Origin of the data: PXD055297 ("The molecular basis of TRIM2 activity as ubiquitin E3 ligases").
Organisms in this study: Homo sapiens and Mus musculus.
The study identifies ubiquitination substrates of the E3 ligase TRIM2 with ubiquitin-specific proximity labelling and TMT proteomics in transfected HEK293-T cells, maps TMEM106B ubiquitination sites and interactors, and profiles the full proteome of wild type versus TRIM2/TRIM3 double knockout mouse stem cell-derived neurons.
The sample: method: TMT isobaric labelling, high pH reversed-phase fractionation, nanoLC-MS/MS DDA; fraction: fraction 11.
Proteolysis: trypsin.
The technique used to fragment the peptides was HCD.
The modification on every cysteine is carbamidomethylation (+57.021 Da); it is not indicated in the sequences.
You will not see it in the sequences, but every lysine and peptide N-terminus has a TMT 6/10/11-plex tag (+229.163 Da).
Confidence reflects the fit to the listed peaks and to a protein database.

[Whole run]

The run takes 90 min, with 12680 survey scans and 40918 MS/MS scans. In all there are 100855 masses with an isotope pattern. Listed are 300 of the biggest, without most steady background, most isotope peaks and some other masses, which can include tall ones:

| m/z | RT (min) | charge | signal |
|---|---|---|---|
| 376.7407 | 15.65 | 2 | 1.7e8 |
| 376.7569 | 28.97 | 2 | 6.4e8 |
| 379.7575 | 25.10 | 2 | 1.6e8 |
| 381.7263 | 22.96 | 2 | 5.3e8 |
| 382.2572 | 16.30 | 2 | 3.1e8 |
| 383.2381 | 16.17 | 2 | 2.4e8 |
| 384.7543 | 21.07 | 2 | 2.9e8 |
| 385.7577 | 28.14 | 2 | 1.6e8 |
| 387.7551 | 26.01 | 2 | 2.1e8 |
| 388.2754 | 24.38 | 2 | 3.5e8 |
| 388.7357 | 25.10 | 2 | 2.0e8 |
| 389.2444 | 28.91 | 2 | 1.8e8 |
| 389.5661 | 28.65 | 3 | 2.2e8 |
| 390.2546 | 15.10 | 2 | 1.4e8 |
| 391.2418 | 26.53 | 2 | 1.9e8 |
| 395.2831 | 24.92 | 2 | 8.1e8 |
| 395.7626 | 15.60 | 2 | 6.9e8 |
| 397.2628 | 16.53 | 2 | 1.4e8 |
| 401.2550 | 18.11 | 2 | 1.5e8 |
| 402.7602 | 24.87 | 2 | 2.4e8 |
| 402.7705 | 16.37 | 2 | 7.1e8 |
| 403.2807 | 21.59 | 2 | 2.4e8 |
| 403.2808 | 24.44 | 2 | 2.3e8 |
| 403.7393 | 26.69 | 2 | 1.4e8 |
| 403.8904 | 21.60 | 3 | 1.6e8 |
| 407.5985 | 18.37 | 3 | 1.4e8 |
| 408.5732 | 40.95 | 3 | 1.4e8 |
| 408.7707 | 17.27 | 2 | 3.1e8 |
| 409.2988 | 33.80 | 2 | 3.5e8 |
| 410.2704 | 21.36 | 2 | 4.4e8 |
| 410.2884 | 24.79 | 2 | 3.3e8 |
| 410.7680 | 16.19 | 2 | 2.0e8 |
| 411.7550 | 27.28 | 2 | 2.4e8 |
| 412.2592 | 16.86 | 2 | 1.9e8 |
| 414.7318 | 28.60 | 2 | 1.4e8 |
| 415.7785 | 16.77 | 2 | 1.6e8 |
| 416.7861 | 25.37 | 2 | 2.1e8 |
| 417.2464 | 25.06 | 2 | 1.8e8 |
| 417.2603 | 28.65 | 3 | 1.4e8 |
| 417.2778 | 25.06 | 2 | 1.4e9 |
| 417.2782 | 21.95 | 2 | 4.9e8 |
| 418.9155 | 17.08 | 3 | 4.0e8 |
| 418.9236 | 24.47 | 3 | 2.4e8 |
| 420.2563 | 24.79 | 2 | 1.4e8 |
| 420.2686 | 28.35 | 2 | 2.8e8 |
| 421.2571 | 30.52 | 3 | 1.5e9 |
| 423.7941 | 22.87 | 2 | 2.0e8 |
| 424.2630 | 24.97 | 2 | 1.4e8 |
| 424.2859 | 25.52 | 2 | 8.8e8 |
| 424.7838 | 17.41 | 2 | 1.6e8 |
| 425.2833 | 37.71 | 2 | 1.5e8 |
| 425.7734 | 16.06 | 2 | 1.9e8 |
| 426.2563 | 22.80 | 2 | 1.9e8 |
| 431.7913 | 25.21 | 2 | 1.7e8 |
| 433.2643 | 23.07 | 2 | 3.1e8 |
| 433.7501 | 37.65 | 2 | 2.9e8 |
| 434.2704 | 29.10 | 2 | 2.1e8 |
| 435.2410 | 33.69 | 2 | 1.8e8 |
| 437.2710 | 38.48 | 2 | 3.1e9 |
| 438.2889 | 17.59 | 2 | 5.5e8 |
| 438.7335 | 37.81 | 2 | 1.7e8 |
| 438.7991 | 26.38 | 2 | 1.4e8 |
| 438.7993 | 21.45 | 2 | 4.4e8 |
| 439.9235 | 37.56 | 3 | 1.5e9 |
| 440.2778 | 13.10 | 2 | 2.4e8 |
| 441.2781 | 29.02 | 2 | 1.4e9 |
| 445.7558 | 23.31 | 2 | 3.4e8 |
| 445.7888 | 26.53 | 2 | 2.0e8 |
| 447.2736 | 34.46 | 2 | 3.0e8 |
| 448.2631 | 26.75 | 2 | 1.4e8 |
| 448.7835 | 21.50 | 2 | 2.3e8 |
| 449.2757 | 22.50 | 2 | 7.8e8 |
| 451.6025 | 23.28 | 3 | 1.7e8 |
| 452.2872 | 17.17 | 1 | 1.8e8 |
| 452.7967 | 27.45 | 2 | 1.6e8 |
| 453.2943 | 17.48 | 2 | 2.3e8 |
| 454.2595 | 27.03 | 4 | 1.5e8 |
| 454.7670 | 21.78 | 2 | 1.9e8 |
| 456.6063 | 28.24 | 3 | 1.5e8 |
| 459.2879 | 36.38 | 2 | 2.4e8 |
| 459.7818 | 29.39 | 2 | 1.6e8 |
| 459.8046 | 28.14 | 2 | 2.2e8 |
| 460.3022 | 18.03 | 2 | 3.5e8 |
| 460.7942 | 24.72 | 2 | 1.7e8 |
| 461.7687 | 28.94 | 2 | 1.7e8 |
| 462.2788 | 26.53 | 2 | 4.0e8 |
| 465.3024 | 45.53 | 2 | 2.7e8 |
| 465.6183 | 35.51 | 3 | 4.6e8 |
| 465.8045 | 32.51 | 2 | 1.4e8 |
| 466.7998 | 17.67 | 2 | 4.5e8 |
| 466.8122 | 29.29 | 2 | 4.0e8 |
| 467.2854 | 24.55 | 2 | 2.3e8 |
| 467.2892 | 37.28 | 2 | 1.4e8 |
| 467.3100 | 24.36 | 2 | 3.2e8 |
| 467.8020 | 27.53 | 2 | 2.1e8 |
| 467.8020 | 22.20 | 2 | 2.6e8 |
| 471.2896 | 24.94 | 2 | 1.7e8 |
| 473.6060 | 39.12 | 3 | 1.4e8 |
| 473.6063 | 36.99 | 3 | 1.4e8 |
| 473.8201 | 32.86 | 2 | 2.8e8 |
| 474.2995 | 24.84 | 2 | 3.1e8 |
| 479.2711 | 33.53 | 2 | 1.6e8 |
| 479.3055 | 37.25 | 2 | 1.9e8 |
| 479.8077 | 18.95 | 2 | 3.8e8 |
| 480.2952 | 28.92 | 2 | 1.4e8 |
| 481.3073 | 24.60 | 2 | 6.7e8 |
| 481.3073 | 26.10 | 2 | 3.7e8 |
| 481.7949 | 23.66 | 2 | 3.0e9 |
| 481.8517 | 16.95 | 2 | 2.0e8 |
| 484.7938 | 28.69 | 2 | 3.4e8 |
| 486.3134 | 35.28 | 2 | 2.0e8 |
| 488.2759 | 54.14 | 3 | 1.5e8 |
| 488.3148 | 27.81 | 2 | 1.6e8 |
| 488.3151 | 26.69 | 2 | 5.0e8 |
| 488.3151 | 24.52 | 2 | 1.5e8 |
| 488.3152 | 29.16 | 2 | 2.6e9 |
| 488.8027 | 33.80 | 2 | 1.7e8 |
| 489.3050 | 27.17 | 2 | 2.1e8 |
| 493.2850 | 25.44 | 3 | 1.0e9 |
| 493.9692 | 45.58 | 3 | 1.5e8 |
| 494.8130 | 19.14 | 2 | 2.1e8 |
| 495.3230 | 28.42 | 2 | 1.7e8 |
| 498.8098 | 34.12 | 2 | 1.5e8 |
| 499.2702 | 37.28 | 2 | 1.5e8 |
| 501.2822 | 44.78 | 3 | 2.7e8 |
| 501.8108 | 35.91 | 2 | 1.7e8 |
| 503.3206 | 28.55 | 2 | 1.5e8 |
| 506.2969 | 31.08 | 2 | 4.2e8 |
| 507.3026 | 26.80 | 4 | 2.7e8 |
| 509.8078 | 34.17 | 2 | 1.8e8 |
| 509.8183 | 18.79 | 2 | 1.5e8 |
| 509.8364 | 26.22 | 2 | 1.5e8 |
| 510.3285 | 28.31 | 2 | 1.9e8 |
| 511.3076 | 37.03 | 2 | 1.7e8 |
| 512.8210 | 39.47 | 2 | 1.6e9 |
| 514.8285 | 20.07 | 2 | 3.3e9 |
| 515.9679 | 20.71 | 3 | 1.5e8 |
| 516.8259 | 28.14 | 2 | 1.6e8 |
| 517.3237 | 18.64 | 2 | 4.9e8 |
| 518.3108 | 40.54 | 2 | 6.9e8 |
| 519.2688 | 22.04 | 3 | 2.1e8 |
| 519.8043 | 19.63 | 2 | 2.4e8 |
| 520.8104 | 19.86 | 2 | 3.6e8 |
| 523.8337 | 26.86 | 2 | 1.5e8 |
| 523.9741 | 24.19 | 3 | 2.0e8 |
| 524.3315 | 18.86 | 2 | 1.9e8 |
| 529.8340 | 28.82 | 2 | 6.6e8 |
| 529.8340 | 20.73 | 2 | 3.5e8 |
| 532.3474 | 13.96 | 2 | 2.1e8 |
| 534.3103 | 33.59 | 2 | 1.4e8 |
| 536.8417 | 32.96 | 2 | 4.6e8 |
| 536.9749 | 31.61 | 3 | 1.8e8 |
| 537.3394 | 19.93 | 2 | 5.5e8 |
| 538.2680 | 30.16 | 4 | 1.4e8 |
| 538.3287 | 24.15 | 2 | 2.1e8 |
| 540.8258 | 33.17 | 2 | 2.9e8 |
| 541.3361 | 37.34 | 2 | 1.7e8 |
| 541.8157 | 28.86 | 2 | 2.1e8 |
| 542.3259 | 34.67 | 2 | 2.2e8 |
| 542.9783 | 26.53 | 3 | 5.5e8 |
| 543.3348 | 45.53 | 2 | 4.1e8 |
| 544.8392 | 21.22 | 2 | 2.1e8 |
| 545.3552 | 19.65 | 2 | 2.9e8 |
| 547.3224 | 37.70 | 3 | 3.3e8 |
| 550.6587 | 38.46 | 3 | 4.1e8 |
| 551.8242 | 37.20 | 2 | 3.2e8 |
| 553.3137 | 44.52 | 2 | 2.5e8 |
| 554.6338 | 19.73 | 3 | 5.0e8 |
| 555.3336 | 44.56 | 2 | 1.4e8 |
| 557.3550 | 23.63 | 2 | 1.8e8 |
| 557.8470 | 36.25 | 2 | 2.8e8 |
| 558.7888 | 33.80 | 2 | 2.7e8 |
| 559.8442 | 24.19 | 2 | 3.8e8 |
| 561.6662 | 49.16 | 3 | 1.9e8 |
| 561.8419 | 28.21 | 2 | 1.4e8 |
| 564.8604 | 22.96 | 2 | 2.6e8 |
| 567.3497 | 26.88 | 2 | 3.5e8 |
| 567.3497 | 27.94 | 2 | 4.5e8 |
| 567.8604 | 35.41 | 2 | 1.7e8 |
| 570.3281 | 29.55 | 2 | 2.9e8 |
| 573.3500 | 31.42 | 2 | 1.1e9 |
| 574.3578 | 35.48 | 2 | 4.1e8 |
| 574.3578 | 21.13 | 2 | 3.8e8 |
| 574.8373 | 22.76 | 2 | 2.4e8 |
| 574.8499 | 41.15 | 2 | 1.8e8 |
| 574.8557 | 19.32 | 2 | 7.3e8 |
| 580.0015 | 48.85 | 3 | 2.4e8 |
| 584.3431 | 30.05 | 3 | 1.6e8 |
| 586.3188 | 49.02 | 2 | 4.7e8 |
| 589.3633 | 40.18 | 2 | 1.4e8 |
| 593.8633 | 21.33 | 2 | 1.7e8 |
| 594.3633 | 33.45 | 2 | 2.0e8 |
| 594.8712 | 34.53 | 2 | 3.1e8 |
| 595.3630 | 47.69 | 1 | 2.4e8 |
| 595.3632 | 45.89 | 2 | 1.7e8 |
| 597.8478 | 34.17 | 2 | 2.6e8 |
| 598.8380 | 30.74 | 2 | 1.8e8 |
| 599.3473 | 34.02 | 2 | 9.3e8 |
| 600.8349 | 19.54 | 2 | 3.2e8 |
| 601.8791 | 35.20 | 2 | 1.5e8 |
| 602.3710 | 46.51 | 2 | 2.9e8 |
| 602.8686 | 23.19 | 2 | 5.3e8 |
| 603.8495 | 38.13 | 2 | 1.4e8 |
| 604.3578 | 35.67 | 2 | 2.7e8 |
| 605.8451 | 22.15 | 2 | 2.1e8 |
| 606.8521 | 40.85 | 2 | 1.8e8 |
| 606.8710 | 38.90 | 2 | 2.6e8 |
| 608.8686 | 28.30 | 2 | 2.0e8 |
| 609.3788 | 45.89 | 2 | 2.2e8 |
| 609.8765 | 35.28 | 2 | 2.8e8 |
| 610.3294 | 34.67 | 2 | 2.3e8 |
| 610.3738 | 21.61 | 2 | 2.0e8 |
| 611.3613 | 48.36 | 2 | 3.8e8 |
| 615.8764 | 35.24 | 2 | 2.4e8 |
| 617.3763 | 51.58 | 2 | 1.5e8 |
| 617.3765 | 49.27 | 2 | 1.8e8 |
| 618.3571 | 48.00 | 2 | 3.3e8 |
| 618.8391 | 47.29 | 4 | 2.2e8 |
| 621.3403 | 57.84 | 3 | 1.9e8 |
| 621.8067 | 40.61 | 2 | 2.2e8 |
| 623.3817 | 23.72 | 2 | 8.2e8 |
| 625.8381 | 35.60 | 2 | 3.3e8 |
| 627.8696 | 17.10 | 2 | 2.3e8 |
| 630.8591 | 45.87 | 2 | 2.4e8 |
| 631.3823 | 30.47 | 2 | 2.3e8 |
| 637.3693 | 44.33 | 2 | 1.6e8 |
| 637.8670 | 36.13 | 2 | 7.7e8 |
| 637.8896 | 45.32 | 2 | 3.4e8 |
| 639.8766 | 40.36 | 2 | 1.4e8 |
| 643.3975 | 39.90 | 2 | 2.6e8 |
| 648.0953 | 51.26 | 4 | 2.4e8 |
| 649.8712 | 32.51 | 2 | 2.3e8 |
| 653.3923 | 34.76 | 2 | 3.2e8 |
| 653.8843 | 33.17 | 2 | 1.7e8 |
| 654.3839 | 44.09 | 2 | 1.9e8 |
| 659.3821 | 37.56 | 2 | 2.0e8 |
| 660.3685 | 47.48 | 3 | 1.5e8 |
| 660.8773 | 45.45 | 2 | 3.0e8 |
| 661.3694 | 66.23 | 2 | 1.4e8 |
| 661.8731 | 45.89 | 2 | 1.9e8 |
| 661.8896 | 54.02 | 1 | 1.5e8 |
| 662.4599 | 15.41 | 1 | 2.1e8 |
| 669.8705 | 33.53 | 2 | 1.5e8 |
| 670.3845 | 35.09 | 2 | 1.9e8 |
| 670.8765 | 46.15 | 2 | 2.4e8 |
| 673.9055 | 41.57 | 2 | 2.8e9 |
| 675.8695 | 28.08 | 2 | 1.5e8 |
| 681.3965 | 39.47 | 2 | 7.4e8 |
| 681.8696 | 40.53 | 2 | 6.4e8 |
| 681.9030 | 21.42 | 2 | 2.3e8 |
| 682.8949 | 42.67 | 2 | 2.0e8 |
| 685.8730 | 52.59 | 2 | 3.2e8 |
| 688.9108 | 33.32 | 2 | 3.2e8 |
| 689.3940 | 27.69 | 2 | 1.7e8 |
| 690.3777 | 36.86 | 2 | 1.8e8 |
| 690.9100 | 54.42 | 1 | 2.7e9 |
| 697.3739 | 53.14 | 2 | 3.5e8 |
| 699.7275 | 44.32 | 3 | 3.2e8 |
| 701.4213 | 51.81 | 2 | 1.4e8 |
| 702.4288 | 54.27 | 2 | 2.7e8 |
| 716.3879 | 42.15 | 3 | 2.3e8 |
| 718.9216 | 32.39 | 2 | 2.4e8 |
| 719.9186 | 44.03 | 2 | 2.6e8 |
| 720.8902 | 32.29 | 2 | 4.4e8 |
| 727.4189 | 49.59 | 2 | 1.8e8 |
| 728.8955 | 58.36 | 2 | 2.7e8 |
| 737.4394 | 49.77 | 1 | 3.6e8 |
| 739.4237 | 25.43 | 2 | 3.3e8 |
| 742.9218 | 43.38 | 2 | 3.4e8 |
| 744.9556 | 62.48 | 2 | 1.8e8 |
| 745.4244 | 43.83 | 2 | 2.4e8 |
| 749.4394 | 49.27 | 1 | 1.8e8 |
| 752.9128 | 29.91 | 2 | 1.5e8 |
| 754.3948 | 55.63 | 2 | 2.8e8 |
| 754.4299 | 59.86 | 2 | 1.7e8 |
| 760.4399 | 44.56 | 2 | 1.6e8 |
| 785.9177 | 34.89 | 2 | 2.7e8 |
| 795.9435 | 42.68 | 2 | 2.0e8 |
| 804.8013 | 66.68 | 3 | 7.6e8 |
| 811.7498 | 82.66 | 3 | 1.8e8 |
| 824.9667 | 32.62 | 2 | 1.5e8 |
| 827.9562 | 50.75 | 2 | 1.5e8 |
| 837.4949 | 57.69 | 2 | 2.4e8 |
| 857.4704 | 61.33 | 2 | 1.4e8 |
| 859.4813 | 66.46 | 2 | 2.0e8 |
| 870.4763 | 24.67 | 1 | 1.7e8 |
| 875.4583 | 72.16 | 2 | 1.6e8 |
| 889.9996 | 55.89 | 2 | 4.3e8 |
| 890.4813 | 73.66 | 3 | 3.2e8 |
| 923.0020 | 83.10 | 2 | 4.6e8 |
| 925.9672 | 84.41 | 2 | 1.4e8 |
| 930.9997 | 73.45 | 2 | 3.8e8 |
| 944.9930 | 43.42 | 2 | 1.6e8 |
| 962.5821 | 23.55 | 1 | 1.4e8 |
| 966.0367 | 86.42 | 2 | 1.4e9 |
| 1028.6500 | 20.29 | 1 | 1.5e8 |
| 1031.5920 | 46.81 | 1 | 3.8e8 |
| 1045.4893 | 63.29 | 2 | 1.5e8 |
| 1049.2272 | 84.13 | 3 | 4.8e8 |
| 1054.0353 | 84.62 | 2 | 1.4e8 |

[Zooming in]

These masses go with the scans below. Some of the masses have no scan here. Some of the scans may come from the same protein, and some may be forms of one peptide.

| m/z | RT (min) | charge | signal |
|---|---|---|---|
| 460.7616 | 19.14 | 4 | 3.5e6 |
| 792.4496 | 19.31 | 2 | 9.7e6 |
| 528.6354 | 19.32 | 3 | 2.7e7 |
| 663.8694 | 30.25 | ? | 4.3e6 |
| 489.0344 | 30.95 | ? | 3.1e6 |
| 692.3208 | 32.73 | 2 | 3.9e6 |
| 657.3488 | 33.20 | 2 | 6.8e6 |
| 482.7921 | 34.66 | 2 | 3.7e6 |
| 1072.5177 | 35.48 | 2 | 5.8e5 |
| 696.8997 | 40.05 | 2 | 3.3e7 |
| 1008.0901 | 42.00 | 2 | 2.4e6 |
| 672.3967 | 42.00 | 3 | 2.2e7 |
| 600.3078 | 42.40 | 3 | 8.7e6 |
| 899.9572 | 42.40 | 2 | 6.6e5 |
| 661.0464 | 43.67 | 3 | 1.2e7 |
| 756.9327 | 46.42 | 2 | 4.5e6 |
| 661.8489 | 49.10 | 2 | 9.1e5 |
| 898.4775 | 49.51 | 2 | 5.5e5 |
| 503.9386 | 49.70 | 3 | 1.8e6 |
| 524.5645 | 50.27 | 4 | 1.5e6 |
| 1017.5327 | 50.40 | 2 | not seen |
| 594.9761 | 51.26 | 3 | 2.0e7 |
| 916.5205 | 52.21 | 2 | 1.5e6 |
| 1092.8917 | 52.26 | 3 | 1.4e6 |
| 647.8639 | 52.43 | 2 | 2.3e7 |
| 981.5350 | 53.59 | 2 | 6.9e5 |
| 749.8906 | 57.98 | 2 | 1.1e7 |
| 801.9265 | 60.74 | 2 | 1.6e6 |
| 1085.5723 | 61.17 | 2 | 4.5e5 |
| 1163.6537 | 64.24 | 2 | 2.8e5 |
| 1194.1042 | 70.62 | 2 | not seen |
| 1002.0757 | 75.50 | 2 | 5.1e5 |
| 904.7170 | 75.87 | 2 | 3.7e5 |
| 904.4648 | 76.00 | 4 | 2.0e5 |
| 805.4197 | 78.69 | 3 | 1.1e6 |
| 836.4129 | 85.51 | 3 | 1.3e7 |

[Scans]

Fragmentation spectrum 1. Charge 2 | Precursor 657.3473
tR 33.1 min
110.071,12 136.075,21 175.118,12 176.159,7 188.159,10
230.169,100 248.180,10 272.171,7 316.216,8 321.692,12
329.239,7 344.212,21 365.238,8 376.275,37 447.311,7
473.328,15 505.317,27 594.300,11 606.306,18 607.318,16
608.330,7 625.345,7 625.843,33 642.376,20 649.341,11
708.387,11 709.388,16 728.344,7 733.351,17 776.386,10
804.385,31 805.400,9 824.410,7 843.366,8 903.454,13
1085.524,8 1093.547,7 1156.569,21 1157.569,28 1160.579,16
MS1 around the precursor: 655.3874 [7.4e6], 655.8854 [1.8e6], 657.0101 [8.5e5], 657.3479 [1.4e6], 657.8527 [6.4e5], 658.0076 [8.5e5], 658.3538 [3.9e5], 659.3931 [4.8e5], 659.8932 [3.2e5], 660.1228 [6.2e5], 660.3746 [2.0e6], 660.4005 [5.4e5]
Best candidate: NFDTCAK
Conf.: high
Ion assignments:
230.169 intact tag
316.216 a1
344.212 b1
376.275 y1
447.311 y2
606.306 b3
708.387 y4
805.400 y5-18

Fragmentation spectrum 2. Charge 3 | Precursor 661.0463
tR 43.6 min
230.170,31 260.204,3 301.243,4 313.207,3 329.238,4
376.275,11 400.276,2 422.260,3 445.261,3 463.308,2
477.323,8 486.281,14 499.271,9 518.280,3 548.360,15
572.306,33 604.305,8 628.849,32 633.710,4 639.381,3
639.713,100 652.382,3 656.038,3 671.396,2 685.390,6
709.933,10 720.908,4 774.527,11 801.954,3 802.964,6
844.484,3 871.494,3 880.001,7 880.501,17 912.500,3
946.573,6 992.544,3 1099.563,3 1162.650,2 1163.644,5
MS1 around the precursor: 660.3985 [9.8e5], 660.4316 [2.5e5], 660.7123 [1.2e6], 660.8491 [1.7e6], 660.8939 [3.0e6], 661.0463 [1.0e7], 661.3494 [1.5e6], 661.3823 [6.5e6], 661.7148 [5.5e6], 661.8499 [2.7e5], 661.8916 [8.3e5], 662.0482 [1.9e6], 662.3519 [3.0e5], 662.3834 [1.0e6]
Best candidate: M(+15.99)ADKDGDLIATK
Conf.: very high
Ion assignments:
230.170 intact tag
376.275 y1
477.323 y2
499.271 b3-64
518.280 b5^2+
548.360 y3
604.305 b7^2+
639.713 p-64^3+
709.933 y9^2+
774.527 y5
802.964 y11^2+
946.573 y7

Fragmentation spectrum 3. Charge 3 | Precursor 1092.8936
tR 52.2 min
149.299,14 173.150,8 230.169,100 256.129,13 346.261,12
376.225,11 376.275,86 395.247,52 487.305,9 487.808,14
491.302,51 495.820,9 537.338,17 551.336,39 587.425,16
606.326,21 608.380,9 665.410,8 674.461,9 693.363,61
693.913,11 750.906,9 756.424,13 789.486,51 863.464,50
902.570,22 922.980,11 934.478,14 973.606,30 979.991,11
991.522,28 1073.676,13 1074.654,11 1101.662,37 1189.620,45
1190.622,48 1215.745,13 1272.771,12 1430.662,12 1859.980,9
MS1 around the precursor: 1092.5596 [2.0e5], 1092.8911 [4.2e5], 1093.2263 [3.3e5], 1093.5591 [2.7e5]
Best candidate: unidentified
Some peaks fit a peptide that may have been co-isolated: KSDLAQLGGGGGGGDDNEPTGAGISDDK, charge 3, m/z 1092.56; its peaks: y1 376.275, y2 491.302, y3 606.326, b2 674.461, y4 693.363, b3 789.486, y6 863.464, b4 902.570, b5 973.606, y8 991.522, b6 1101.662, y10 1189.620

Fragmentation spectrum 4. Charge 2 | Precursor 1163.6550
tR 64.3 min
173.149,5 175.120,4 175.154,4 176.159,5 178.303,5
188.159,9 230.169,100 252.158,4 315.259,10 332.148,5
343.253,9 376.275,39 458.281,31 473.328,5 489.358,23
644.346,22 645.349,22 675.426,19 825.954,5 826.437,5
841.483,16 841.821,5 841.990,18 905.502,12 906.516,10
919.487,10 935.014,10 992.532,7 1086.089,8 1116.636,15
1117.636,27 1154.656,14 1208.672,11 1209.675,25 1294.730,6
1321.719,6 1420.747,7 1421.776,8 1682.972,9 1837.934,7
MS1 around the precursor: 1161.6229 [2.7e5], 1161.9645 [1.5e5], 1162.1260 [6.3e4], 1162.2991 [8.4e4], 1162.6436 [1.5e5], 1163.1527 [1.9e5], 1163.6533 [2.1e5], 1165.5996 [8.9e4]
Best candidate: IDADKDGFVTEGELK isolated at M+2
Conf.: very high
Ion assignments:
230.169 intact tag
315.259 a1
343.253 b1
376.275 y1
458.281 b2
489.358 y2
644.346 b4
645.349 b4 M+1
675.426 y4
905.502 y6
1116.636 b6
1117.636 b6 M+1
1208.672 y9
1209.675 y9 M+1

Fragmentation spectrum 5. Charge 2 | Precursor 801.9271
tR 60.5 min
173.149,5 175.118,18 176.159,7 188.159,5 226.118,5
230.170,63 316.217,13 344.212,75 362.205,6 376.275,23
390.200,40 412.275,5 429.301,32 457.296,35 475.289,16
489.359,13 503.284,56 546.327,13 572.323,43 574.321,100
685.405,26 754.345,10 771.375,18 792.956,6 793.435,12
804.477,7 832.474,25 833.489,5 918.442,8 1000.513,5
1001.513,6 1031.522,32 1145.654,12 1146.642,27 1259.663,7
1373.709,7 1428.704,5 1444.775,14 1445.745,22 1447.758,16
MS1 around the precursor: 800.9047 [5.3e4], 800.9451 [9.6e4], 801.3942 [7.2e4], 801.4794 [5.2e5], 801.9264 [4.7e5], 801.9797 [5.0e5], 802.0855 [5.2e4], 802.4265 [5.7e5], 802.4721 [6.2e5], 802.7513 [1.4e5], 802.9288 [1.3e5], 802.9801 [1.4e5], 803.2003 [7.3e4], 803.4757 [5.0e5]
Best candidate: NIDLFPQNQER
Conf.: very high
Ion assignments:
175.118 y1
226.118 int PQ
230.170 intact tag
316.217 a1
344.212 b1
429.301 a2
457.296 b2
572.323 b3
685.405 b4
754.345 y6-17
771.375 y6
804.477 a5
832.474 b5
918.442 y7
1031.522 y8

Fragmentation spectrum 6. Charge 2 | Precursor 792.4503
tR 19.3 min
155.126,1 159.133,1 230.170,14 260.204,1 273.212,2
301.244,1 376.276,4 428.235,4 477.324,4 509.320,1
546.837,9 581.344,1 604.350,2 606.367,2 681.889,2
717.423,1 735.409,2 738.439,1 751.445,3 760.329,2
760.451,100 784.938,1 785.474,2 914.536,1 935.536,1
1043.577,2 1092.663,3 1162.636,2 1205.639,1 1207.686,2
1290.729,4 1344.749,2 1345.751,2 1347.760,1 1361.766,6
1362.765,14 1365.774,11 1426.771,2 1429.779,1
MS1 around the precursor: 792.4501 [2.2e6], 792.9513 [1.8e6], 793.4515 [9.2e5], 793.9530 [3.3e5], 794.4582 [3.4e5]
Best candidate: M(+15.99)DKEETK
Conf.: high
Ion assignments:
230.170 intact tag
376.276 y1
428.235 b2-64
477.324 y2
546.837 y5^2+
604.350 y6^2+
606.367 y3
735.409 y4
760.451 p-64^2+
914.536 b4-64
1043.577 b5-64
1092.663 y5
1207.686 y6

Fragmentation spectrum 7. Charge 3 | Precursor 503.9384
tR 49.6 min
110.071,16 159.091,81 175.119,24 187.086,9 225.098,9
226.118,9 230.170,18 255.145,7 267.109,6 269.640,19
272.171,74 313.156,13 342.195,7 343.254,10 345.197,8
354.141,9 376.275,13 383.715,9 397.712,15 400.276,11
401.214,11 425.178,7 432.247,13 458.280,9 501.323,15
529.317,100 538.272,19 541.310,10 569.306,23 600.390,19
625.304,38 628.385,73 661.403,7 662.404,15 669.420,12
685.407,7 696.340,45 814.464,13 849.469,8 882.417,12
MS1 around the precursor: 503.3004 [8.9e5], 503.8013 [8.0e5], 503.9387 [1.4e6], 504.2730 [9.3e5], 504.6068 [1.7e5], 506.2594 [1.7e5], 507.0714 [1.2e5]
Best candidate: IGEVWASHEPR
Conf.: very high
Ion assignments:
110.071 imm. H
159.091 imm. W
175.119 y1
225.098 int SH
230.170 intact tag
255.145 y2-17
267.109 int HE
269.640 y4^2+
272.171 y2
313.156 y5^2+
343.254 b1
354.141 int SHE
400.276 b2
401.214 y3
425.178 int ASHE
501.323 a3
529.317 b3
538.272 y4
600.390 a4
625.304 y5
628.385 b4
696.340 y6
814.464 b5
882.417 y7

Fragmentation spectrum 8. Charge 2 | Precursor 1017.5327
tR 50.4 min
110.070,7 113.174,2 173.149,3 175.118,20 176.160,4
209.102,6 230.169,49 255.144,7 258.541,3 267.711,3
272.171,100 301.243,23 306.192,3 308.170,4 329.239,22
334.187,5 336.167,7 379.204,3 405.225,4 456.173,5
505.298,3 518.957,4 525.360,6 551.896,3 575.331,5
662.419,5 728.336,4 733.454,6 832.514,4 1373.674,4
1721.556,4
Best candidate: VPVHAVAFQEPENDPR
Conf.: high
Ion assignments:
110.070 imm. H
175.118 y1
209.102 int HA
230.169 intact tag
255.144 y2-17
272.171 y2
301.243 a1
308.170 int VHA
329.239 b1
334.187 int PVH
405.225 int PVHA
456.173 int PEND
525.360 b3
575.331 int PVHAVA
662.419 b4
733.454 b5
832.514 b6

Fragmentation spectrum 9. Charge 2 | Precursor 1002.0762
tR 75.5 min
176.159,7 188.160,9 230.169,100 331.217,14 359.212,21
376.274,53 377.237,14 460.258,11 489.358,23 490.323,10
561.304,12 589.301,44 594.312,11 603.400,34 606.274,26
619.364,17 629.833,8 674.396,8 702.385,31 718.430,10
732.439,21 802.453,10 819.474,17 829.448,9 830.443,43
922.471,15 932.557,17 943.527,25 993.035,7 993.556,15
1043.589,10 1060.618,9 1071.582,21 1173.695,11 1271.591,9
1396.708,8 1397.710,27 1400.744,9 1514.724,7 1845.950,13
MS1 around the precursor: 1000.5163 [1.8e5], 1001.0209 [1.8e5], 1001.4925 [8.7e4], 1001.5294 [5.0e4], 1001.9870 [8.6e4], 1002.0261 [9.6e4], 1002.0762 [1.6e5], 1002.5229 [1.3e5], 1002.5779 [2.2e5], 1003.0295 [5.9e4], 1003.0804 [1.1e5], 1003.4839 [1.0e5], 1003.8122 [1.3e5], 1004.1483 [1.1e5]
Best candidate: ETELQLQLTDNLK
Conf.: very high
Ion assignments:
230.169 intact tag
331.217 a1
359.212 b1
376.274 y1
460.258 b2
489.358 y2
561.304 a3
589.301 b3
603.400 y3
702.385 b4
718.430 y4
802.453 y5-17
819.474 y5
830.443 b5
932.557 y6
943.527 b6
993.556 p-17^2+
1043.589 y7-17
1060.618 y7
1071.582 b7
1173.695 y8
1400.744 b10

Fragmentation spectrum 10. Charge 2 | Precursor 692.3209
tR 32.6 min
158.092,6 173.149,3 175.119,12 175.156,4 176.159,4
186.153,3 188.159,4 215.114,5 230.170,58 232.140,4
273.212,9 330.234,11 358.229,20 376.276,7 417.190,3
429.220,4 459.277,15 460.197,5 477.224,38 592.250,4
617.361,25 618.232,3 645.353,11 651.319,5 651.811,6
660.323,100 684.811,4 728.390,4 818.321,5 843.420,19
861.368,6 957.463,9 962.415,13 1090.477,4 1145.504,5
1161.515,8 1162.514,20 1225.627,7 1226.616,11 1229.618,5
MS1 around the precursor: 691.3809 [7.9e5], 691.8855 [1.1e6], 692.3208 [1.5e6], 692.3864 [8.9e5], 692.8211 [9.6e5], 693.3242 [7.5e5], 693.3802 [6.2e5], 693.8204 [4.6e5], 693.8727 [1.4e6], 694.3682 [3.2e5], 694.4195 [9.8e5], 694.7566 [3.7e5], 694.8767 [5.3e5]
Best candidate: QTWM(+15.99)DNMGR
Conf.: very high
Ion assignments:
158.092 y1-17
175.119 y1
215.114 y2-17
230.170 intact tag
232.140 y2
330.234 a1
358.229 b1
459.277 b2
460.197 y4-17
477.224 y4
592.250 y5
617.361 a3
645.353 b3
660.323 p-64^2+
728.390 b4-64
843.420 b5-64
861.368 y7-64
957.463 b6-64
962.415 y8-64

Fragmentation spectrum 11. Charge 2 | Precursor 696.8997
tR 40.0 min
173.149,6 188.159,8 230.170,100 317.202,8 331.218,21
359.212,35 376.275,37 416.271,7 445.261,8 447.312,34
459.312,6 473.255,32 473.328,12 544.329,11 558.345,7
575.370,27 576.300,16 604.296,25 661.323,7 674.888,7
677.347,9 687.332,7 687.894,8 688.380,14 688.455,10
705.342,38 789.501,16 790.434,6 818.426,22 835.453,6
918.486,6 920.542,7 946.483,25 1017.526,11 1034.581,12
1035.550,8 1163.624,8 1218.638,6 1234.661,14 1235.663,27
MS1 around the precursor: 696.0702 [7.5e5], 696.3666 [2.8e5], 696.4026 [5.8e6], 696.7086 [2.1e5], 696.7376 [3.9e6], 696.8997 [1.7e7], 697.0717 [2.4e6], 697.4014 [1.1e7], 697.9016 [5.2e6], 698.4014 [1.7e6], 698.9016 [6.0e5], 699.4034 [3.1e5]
Best candidate: ENMTLQAK
Conf.: very high
Ion assignments:
230.170 intact tag
331.218 a1
359.212 b1
376.275 y1
445.261 a2
447.312 y2
473.255 b2
558.345 y3-17
575.370 y3
576.300 a3
604.296 b3
677.347 a4
687.332 b4-18
687.894 p-18^2+
688.380 p-17^2+
688.455 y4
705.342 b4
789.501 y5
790.434 a5
818.426 b5
918.486 a6
920.542 y6
946.483 b6
1017.526 b7
1034.581 y7

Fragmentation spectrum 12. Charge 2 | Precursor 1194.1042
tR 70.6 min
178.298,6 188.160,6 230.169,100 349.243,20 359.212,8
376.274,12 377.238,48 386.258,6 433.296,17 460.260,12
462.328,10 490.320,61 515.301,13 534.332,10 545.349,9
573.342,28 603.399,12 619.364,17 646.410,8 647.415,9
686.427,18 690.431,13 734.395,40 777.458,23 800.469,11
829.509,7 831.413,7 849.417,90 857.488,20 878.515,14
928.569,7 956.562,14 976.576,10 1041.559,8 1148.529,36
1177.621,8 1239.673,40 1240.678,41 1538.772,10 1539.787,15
Best candidate: FLEDDPSDPTYTSSLGGK
Conf.: very high
Ion assignments:
230.169 intact tag
349.243 a1
376.274 y1
377.238 b1
433.296 y2
462.328 a2
490.320 b2
603.399 y4
619.364 b3
690.431 y5
734.395 b4
777.458 y6
831.413 b5-18
849.417 b5
878.515 y7
1148.529 b8
1239.673 y10
1240.678 y10 M+1
1538.772 y13
1539.787 y13 M+1

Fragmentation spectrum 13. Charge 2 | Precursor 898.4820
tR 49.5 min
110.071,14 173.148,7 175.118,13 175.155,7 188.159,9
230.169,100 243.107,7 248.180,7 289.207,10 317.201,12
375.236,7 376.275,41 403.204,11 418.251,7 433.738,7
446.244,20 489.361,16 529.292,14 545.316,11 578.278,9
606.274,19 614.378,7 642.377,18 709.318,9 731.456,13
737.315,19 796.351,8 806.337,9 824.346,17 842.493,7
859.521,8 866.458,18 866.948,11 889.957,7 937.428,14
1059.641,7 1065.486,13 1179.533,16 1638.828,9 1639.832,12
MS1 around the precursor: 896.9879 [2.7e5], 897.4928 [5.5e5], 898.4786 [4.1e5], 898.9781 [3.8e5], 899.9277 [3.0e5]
Best candidate: SECMSLQNQIK
Conf.: high
Ion assignments:
230.169 intact tag
243.107 int QN
289.207 a1
317.201 b1
376.275 y1
418.251 a2
446.244 b2
489.361 y2
578.278 a3
606.274 b3
709.318 a4
731.456 y4
737.315 b4
796.351 a5
806.337 b5-18
824.346 b5
842.493 y5-17
859.521 y5
889.957 p-17^2+
937.428 b6
1059.641 y7
1065.486 b7
1179.533 b8

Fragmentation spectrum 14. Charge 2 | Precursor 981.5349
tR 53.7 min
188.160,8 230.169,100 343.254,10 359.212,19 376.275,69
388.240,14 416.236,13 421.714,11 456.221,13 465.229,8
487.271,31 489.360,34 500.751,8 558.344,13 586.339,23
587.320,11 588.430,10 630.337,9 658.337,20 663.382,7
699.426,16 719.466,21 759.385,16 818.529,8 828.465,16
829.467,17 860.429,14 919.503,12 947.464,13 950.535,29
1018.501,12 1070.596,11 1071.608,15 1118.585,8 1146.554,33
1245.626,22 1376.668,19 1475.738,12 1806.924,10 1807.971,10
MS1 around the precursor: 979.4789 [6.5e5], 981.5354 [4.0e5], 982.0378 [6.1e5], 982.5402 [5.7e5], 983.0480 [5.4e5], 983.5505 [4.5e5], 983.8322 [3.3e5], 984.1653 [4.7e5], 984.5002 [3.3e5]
Best candidate: EQVLEPM(+15.99)LNGTEK
Conf.: very high
Ion assignments:
230.169 intact tag
359.212 b1
376.275 y1
487.271 b2
558.344 a3
586.339 b3
663.382 y4
699.426 b4
828.465 b5
1070.596 y8-64
1245.626 y9-18

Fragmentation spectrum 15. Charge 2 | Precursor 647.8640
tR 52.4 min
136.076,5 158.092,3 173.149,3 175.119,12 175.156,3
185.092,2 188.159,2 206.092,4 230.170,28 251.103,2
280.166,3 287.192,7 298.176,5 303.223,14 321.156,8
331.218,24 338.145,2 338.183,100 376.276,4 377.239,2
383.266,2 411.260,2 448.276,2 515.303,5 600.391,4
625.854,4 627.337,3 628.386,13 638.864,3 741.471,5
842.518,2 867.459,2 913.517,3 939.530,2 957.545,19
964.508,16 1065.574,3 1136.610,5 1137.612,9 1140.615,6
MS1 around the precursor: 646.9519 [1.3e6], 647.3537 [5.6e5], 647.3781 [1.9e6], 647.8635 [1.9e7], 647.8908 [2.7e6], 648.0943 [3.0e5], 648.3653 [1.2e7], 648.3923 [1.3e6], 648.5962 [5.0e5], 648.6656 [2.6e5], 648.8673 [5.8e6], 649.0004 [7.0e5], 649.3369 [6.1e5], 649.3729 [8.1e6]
Best candidate: TPSLITDYR
Conf.: very high
Ion assignments:
136.076 imm. Y
158.092 y1-17
175.119 y1
185.092 int PS
230.170 intact tag
280.166 int PSL-18
298.176 int PSL
303.223 a1
321.156 y2-17
331.218 b1
338.183 y2
411.260 int PSLI
515.303 b3
600.391 a4
627.337 int PSLITD
628.386 b4
638.864 p-18^2+
741.471 b5
842.518 b6
867.459 y7
939.530 b7-18
957.545 b7
964.508 y8

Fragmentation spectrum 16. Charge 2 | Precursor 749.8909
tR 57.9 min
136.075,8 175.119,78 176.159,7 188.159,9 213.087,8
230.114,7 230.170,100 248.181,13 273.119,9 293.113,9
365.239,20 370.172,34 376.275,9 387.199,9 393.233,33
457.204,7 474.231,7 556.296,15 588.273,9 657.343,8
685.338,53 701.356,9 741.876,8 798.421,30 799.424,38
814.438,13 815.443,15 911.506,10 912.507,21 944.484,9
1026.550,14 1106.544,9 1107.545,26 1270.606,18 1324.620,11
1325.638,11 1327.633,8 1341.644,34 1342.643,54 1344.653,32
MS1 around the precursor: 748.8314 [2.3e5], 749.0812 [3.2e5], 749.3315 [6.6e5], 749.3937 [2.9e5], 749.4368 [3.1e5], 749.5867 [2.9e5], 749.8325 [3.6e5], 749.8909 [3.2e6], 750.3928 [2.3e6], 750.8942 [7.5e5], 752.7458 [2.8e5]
Best candidate: YYEILNSPDR
Conf.: very high
Ion assignments:
136.075 imm. Y
175.119 y1
213.087 int PD
230.170 intact tag
273.119 y2-17
293.113 int YE
365.239 a1
370.172 y3-17
387.199 y3
393.233 b1
457.204 y4-17
474.231 y4
556.296 b2
588.273 y5
657.343 a3
685.338 b3
701.356 y6
798.421 b4
814.438 y7
911.506 b5
1106.544 y9

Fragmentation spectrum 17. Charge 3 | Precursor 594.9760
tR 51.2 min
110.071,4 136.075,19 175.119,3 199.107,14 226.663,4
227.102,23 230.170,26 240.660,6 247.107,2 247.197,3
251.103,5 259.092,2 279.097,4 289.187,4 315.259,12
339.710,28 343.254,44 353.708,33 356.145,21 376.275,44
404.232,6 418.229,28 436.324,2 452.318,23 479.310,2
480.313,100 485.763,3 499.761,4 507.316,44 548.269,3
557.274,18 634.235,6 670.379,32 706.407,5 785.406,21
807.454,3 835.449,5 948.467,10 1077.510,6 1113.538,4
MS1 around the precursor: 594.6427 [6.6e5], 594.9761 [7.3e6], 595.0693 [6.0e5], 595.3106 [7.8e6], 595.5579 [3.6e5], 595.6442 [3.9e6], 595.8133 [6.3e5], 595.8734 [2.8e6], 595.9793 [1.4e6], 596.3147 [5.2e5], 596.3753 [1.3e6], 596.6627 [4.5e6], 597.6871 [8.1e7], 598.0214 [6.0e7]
Best candidate: LHPEEYDYMK
Conf.: very high
Ion assignments:
110.071 imm. H
136.075 imm. Y
199.107 int PE-28
227.102 int PE
230.170 intact tag
240.660 b2^2+
251.103 int YD-28
259.092 int EE
279.097 int YD
289.187 b3^2+
315.259 a1
343.254 b1
353.708 b4^2+
356.145 int PEE
376.275 y1
418.229 b5^2+
452.318 a2
480.313 b2
499.761 b6^2+
507.316 y2
548.269 b7-18^2+
557.274 b7^2+
634.235 int PEEYD
670.379 y3
706.407 b4
785.406 y4
807.454 a5
835.449 b5
948.467 y5
1077.510 y6
1113.538 b7

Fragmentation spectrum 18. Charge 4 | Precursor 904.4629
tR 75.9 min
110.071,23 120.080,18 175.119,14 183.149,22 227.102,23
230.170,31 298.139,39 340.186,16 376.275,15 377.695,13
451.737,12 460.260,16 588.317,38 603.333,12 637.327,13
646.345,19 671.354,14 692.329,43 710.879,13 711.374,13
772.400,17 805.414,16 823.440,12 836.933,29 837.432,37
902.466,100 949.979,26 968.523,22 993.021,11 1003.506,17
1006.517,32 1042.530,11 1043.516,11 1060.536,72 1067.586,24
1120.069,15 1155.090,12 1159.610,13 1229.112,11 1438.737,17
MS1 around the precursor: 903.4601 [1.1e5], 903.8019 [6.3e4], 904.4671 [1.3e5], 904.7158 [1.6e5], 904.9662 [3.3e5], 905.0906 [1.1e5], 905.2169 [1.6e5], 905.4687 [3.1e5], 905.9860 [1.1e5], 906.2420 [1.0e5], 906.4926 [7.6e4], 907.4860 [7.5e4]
Best candidate: TEQPSPVVHSFPHPELPEAFVGTPISNTSQR
Conf.: very high
Ion assignments:
110.071 imm. H
120.080 imm. F
175.119 y1
227.102 int PE
230.170 intact tag
298.139 int PEA
340.186 int PEL
451.737 y8^2+
460.260 b2
588.317 b3
646.345 b10^2+
671.354 b16^3+
692.329 y6
710.879 b11-18^2+
711.374 b11-18^2+ M+1
772.400 b5
805.414 y7
836.933 b13^2+
837.432 b13^2+ M+1
902.466 y8
949.979 b15^2+
968.523 b7
1003.506 y9
1006.517 b16^2+
1042.530 y10-18
1043.516 y10-17
1060.536 y10
1067.586 b8
1155.090 b19^2+
1159.610 y11
1438.737 b11

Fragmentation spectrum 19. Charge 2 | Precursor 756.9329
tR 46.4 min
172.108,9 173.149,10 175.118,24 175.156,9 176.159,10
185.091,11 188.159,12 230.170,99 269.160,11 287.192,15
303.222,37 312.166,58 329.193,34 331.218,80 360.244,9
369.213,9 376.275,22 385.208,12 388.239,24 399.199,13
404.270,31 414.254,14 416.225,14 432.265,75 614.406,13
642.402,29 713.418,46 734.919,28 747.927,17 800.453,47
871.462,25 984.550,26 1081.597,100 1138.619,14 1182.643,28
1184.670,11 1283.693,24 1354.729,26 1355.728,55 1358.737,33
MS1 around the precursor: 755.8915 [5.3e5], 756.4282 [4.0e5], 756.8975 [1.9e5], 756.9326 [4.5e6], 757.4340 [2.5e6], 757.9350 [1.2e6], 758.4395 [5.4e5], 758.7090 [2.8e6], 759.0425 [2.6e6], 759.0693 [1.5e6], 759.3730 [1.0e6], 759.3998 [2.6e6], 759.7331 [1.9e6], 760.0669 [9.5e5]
Best candidate: TTPLASPSLSPGR
Conf.: very high
Ion assignments:
175.118 y1
185.091 int SP
230.170 intact tag
303.222 a1
312.166 y3-17
329.193 y3
331.218 b1
369.213 int PLAS
385.208 int SPSL
399.199 y4-17
404.270 a2
414.254 b2-18
416.225 y4
432.265 b2
614.406 a4
642.402 b4
747.927 p-18^2+
871.462 y9
984.550 b8
1081.597 y11
1182.643 y12
1184.670 b10

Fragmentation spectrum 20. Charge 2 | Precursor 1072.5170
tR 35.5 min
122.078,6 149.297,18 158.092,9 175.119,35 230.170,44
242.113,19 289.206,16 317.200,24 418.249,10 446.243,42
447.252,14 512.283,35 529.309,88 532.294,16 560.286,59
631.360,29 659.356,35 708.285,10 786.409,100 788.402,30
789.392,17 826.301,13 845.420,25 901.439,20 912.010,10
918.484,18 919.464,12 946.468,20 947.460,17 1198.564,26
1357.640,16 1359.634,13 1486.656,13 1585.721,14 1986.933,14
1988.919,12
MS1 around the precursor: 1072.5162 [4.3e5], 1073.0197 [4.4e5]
Best candidate: SENVEGTPAEDGAEPGSLR
Conf.: very high
Ion assignments:
158.092 y1-17
175.119 y1
230.170 intact tag
242.113 int PGS
289.206 a1
317.200 b1
418.249 a2
446.243 b2
512.283 y5-17
529.309 y5
532.294 a3
560.286 b3
631.360 a4
659.356 b4
786.409 y8
788.402 b5
845.420 b6
901.439 y9
946.468 b7
1198.564 y12

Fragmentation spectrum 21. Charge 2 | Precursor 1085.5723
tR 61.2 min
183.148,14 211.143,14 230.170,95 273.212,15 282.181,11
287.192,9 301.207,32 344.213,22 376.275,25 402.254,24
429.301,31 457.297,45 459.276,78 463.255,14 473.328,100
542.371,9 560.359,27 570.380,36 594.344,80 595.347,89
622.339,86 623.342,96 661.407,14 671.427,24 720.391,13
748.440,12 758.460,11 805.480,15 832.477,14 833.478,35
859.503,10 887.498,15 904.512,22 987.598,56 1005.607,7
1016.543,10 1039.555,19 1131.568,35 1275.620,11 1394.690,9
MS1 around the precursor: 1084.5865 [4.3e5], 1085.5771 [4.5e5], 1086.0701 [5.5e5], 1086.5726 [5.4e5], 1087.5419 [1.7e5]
Best candidate: GGLLTSEEDSGFSTSPK
Conf.: very high
Ion assignments:
230.170 intact tag
287.192 b1
344.213 b2
376.275 y1
429.301 a3
457.297 b3
473.328 y2
560.359 y3
570.380 b4
661.407 y4
671.427 b5
748.440 y5
758.460 b6
859.503 a7
887.498 b7
1016.543 b8
1039.555 y8
1131.568 b9
1275.620 b11

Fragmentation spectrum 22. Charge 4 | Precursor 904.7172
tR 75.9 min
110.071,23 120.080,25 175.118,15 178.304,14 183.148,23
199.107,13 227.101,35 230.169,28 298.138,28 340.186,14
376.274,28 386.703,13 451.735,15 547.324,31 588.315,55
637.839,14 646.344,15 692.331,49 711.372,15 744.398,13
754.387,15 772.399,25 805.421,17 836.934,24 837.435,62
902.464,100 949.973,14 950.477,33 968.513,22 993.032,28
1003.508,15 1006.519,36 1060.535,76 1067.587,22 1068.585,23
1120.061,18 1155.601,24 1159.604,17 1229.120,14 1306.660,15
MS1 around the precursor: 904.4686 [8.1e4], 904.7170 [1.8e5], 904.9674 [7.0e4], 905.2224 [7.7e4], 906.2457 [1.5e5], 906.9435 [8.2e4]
Best candidate: TEQPSPVVHSFPHPELPEAFVGTPISNTSQR isolated at M+1
Conf.: very high
Ion assignments:
110.071 imm. H
120.080 imm. F
175.118 y1
199.107 int TP
227.101 int PE
230.169 intact tag
298.138 int PEA
340.186 int PEL
451.735 y8^2+
588.315 b3
637.839 b10-17^2+
646.344 b10^2+
692.331 y6
711.372 b11-17^2+
754.387 b5-18
772.399 b5
805.421 y7
836.934 b13^2+
837.435 b13^2+ M+1
902.464 y8
949.973 b15^2+
950.477 b15^2+ M+1
968.513 b7
1003.508 y9
1006.519 b16^2+
1060.535 y10
1067.587 b8
1068.585 b8 M+1
1159.604 y11
1306.660 y12

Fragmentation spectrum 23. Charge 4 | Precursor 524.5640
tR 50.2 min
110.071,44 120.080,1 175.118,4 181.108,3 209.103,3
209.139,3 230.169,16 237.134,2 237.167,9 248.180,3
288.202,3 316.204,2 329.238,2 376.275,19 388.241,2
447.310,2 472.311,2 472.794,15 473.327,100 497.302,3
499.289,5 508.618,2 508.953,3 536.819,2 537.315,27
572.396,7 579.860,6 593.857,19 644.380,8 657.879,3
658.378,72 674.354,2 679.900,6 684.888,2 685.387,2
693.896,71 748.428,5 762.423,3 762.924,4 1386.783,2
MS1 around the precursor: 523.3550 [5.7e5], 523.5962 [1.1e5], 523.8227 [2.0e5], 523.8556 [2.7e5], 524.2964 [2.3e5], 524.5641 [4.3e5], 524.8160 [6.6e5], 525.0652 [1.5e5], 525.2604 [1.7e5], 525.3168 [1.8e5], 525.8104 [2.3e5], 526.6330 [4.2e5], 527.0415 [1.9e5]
Best candidate: LKEDEIEAHVPK
Conf.: very high
Ion assignments:
110.071 imm. H
181.108 int AH-28
209.103 int AH
209.139 int HV-28
230.169 intact tag
237.134 int HV
237.167 y2^2+
376.275 y1
472.794 b4^2+
473.327 y2
508.618 b9^3+
508.953 b9^3+ M+1
537.315 b5^2+
572.396 y3
593.857 b6^2+
658.378 b7^2+
684.888 b8-18^2+
685.387 b8-17^2+
693.896 b8^2+
762.423 b9^2+
762.924 b9^2+ M+1
1386.783 b8

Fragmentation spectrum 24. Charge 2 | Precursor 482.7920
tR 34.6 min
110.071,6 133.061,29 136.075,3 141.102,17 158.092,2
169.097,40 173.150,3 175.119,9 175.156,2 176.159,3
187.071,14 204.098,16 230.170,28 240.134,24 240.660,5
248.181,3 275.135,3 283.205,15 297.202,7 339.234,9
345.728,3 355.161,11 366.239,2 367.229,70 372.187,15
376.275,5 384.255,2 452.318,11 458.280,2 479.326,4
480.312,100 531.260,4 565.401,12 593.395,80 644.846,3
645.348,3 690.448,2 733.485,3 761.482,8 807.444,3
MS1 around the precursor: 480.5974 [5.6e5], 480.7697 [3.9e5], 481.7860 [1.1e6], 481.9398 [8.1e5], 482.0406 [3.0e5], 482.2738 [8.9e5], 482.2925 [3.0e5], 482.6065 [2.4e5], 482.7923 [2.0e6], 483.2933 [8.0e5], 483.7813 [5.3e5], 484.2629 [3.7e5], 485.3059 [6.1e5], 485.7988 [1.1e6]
Best candidate: HLIPAAN
Conf.: very high
Ion assignments:
110.071 imm. H
133.061 y1
141.102 int PA-28
169.097 int PA
187.071 y2-17
204.098 y2
230.170 intact tag
240.134 int PAA
275.135 y3
339.234 a1
345.728 b4^2+
355.161 y4-17
367.229 b1
372.187 y4
452.318 a2
480.312 b2
565.401 a3
593.395 b3
690.448 b4
761.482 b5

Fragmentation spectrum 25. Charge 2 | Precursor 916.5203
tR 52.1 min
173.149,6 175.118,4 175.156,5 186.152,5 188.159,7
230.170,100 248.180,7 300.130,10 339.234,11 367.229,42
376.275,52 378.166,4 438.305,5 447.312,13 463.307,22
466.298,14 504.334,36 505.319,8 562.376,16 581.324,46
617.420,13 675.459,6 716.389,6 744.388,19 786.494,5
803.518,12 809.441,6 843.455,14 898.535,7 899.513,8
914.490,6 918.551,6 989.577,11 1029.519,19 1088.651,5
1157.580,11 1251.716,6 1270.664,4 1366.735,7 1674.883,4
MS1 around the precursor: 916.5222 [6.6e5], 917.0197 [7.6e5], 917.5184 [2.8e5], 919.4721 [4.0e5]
Best candidate: HVDYVADQIVSK
Conf.: very high
Ion assignments:
230.170 intact tag
339.234 a1
367.229 b1
376.275 y1
378.166 int VDY
438.305 a2
463.307 y2
466.298 b2
562.376 y3
581.324 b3
675.459 y4
716.389 a4
744.388 b4
786.494 y5-17
803.518 y5
843.455 b5
914.490 b6
918.551 y6
989.577 y7
1029.519 b7
1088.651 y8
1157.580 b8
1251.716 y9
1270.664 b9
1366.735 y10

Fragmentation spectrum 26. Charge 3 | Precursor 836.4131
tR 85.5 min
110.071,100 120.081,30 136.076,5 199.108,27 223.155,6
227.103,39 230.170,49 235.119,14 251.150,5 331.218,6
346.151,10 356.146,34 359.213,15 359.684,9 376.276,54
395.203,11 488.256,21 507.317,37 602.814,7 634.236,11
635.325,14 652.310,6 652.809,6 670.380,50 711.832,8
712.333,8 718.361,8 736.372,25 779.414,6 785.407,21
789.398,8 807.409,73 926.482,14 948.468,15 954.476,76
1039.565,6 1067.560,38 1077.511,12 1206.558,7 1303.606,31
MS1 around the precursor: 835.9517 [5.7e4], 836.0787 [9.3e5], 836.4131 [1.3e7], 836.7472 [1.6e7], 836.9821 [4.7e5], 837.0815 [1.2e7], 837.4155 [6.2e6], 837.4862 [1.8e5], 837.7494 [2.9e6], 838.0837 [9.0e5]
Relative to scan 17, the neutral mass is about 724.31 Da heavier. Shared peaks include scan 17's y1, y2, y3, y4, y5 and y6. Moved by the same mass, divided by the ion's charge: scan 17's b1 to 1067.560 (b7 here), b2^2+ to 602.814 (b8^2+ here).
Best candidate: EEFTAFLHPEEYDYMK
Conf.: very high
Ion assignments:
110.071 imm. H
120.081 imm. F
136.076 imm. Y
199.108 int PE-28
223.155 int LH-28
227.103 int PE
230.170 intact tag
235.119 int HP
251.150 int LH
331.218 a1
356.146 int PEE
359.213 b1
376.276 y1
488.256 b2
507.317 y2
602.814 b8^2+
634.236 int PEEYD
635.325 b3
652.310 y8^2+
652.809 y8^2+ M+1
670.380 y3
711.832 y9-18^2+
712.333 y9-18^2+ M+1
718.361 b4-18
736.372 b4
779.414 a5
785.407 y4
789.398 b5-18
807.409 b5
926.482 a6
948.468 y5
954.476 b6
1039.565 a7
1067.560 b7
1077.511 y6
1206.558 y7
1303.606 y8

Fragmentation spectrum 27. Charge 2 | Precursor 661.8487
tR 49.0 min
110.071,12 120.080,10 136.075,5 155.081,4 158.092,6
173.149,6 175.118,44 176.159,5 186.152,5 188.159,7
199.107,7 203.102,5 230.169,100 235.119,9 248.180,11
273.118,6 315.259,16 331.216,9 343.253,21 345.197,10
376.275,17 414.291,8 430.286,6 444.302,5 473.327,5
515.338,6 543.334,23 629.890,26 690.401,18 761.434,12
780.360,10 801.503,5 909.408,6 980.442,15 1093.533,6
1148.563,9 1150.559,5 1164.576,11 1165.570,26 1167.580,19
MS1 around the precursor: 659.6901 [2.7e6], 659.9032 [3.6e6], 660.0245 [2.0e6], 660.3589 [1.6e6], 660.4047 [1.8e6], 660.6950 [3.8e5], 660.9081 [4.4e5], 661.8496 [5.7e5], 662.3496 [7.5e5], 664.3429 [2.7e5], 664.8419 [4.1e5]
Best candidate: LAEFATGNDR
Conf.: very high
Ion assignments:
120.080 imm. F
158.092 y1-17
175.118 y1
230.169 intact tag
273.118 y2-17
315.259 a1
343.253 b1
414.291 b2
515.338 a3
543.334 b3
690.401 b4
761.434 b5
780.360 y7
909.408 y8
980.442 y9
1148.563 b9

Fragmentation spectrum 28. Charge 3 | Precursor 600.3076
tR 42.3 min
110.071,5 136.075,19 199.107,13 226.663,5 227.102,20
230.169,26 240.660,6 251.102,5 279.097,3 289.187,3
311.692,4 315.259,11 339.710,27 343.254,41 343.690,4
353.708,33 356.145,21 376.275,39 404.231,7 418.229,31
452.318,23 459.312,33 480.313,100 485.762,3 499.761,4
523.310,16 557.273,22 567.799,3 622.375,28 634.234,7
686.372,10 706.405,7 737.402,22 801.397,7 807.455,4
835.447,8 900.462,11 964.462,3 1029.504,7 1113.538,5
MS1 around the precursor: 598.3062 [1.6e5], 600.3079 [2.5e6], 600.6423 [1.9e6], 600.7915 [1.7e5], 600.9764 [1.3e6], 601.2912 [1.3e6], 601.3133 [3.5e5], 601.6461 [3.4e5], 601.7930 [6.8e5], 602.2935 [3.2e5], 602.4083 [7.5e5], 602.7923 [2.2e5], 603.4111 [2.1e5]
Against scan 17, the neutral mass is about 15.99 Da heavier. Shared peaks include that scan's b4, b4^2+, b5, b5^2+, b6^2+, b7, b7^2+ and y1. Shifted by that mass: that scan's y2 to 523.310, y3 to 686.372, y4 to 801.397, y5 to 964.462.
Best candidate: LHPEEYDYM(+15.99)K
Conf.: very high
Ion assignments:
110.071 imm. H
136.075 imm. Y
199.107 int PE-28
227.102 int PE
230.169 intact tag
240.660 b2^2+
251.102 int YD-28
279.097 int YD
289.187 b3^2+
311.692 y3-64^2+
315.259 a1
343.254 b1
343.690 y3^2+
353.708 b4^2+
356.145 int PEE
376.275 y1
418.229 b5^2+
452.318 a2
459.312 y2-64
480.313 b2
499.761 b6^2+
523.310 y2
557.273 b7^2+
622.375 y3-64
634.234 int PEEYD
686.372 y3
706.405 b4
737.402 y4-64
801.397 y4
807.455 a5
835.447 b5
900.462 y5-64
964.462 y5
1029.504 y6-64
1113.538 b7

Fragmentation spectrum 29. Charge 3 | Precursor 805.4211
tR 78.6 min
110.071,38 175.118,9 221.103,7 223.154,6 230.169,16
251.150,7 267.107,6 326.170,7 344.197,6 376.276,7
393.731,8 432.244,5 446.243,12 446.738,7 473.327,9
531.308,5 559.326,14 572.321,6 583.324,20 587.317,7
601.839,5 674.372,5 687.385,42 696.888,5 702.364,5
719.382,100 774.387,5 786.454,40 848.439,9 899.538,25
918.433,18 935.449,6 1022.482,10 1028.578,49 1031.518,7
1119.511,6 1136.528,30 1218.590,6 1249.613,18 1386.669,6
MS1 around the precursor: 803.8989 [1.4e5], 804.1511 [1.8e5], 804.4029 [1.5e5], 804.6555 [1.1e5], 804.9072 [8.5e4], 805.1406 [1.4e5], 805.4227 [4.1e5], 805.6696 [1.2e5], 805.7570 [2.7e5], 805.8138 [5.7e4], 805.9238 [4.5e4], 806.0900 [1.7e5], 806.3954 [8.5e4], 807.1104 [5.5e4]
Best candidate: SEIQVLEHLNSTDPNSVFR
Conf.: very high
Ion assignments:
110.071 imm. H
175.118 y1
223.154 int HL-28
230.169 intact tag
251.150 int HL
267.107 int EH
446.243 b2
559.326 b3
583.324 b8^2+
687.385 b4
696.888 b10^2+
719.382 y6
786.454 b5
848.439 b13^2+
899.538 b6
918.433 y8-17
935.449 y8
1022.482 y9
1028.578 b7
1119.511 y10-17
1136.528 y10
1249.613 y11
1386.669 y12
Looks chimeric with: NDISDSGIVGLQPIDFVASAHQHPVSER, charge 4, m/z 805.17; its peaks: b3 572.321, y5 587.317, b8 1031.518, y11 1218.590

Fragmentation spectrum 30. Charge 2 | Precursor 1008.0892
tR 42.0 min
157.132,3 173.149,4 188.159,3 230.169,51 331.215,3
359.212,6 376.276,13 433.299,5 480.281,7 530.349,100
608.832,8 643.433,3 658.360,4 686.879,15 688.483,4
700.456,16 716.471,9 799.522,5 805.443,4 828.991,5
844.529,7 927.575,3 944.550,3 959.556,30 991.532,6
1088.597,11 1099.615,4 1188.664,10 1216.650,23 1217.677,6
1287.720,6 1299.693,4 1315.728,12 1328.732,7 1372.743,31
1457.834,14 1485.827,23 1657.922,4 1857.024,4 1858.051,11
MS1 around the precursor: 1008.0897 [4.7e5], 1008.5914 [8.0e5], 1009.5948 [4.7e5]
Best candidate: EKQDEQVGLPGK
Conf.: very high
Ion assignments:
230.169 intact tag
331.215 a1
359.212 b1
376.276 y1
433.299 y2
530.349 y3
608.832 b6^2+
643.433 y4
658.360 b7^2+
686.879 b8^2+
688.483 a2
700.456 y5
716.471 b2
799.522 y6
828.991 y11^2+
844.529 b3
927.575 y7
959.556 b4
1088.597 b5
1188.664 a6
1216.650 b6
1315.728 b7
1372.743 b8
1457.834 a9
1485.827 b9

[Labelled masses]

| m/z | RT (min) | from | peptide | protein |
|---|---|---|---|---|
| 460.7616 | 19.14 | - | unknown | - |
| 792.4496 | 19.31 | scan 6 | M(+15.99)DKEETK | Calu (or a close relative) |
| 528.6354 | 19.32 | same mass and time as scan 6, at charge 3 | M(+15.99)DKEETK | Calu (or a close relative) |
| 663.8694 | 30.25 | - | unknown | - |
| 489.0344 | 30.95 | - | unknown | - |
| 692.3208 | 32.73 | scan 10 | QTWM(+15.99)DNMGR | Top2a |
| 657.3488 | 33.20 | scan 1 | NFDTCAK | Slc12a7 |
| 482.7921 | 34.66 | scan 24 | HLIPAAN | Ywhae |
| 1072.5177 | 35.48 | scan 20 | SENVEGTPAEDGAEPGSLR | Top2a |
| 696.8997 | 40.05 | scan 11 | ENMTLQAK | Top2a |
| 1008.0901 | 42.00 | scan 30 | EKQDEQVGLPGK | Top2a |
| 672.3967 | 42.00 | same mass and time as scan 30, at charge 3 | EKQDEQVGLPGK | Top2a |
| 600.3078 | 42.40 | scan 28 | LHPEEYDYM(+15.99)K | Calu |
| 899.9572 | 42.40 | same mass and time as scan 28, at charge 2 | LHPEEYDYM(+15.99)K | Calu |
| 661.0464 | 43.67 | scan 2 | M(+15.99)ADKDGDLIATK | Calu |
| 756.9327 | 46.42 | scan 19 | TTPLASPSLSPGR | Ahctf1 |
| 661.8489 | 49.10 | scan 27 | LAEFATGNDR | Ywhae |
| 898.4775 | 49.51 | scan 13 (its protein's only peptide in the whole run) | SECMSLQNQIK | Haus6 (rests on one peptide) |
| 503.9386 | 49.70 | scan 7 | IGEVWASHEPR | Ahctf1 |
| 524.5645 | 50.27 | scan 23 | LKEDEIEAHVPK | Ahctf1 |
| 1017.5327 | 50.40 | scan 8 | VPVHAVAFQEPENDPR | Ahctf1 |
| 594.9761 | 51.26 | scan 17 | LHPEEYDYMK | Calu |
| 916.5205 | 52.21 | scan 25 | HVDYVADQIVSK | Top2a |
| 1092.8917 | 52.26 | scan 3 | unknown | - |
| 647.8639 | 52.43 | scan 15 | TPSLITDYR | Top2a |
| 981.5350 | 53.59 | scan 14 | EQVLEPM(+15.99)LNGTEK | Top2a |
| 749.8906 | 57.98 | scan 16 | YYEILNSPDR | Ywhae |
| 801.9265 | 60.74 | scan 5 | NIDLFPQNQER | Slc12a7 |
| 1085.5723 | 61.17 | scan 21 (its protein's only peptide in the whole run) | GGLLTSEEDSGFSTSPK | Znf148 (rests on one peptide) |
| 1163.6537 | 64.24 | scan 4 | IDADKDGFVTEGELK isolated at M+2 | a variant or close relative of Calu |
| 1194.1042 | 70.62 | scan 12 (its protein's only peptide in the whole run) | FLEDDPSDPTYTSSLGGK | Ephb3 (rests on one peptide) |
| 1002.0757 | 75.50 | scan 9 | ETELQLQLTDNLK | Fkbp15 |
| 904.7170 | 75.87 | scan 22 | TEQPSPVVHSFPHPELPEAFVGTPISNTSQR isolated at M+1 | Ahctf1 |
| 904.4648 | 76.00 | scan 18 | TEQPSPVVHSFPHPELPEAFVGTPISNTSQR | Ahctf1 |
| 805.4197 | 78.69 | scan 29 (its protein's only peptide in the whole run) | SEIQVLEHLNSTDPNSVFR | Clk4 (rests on one peptide) |
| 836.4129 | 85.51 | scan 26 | EEFTAFLHPEEYDYMK | Calu |

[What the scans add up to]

- Scans 1 and 5: 2 peptides of Solute carrier family 12 member 7 (Slc12a7, Q9WVL3). These scans cover residues 319-325 and 830-840 of its 1083 residues.
- Scans 2, 4, 6, 17, 26 and 28: 5 peptides of Calumenin (Calu, O35887) or of its close relatives.
- Scans 7, 8, 18, 19, 22 and 23: 5 peptides of Protein ELYS (Ahctf1, Q8CJF7). These scans cover residues 265-280, 1062-1072, 1083-1113, 1209-1221 and 1487-1498 of its 2243 residues.
- Scans 10, 11, 14, 15, 20, 25 and 30: 7 peptides of DNA topoisomerase 2-alpha (Top2a, Q01320). These scans cover residues 191-199, 324-335, 378-385, 936-957, 1182-1193 and 1239-1257 of its 1528 residues.
- Scans 16, 24 and 27: 3 peptides of 14-3-3 protein epsilon (Ywhae, P62259). These scans cover residues 107-113, 132-141 and 181-190 of its 255 residues.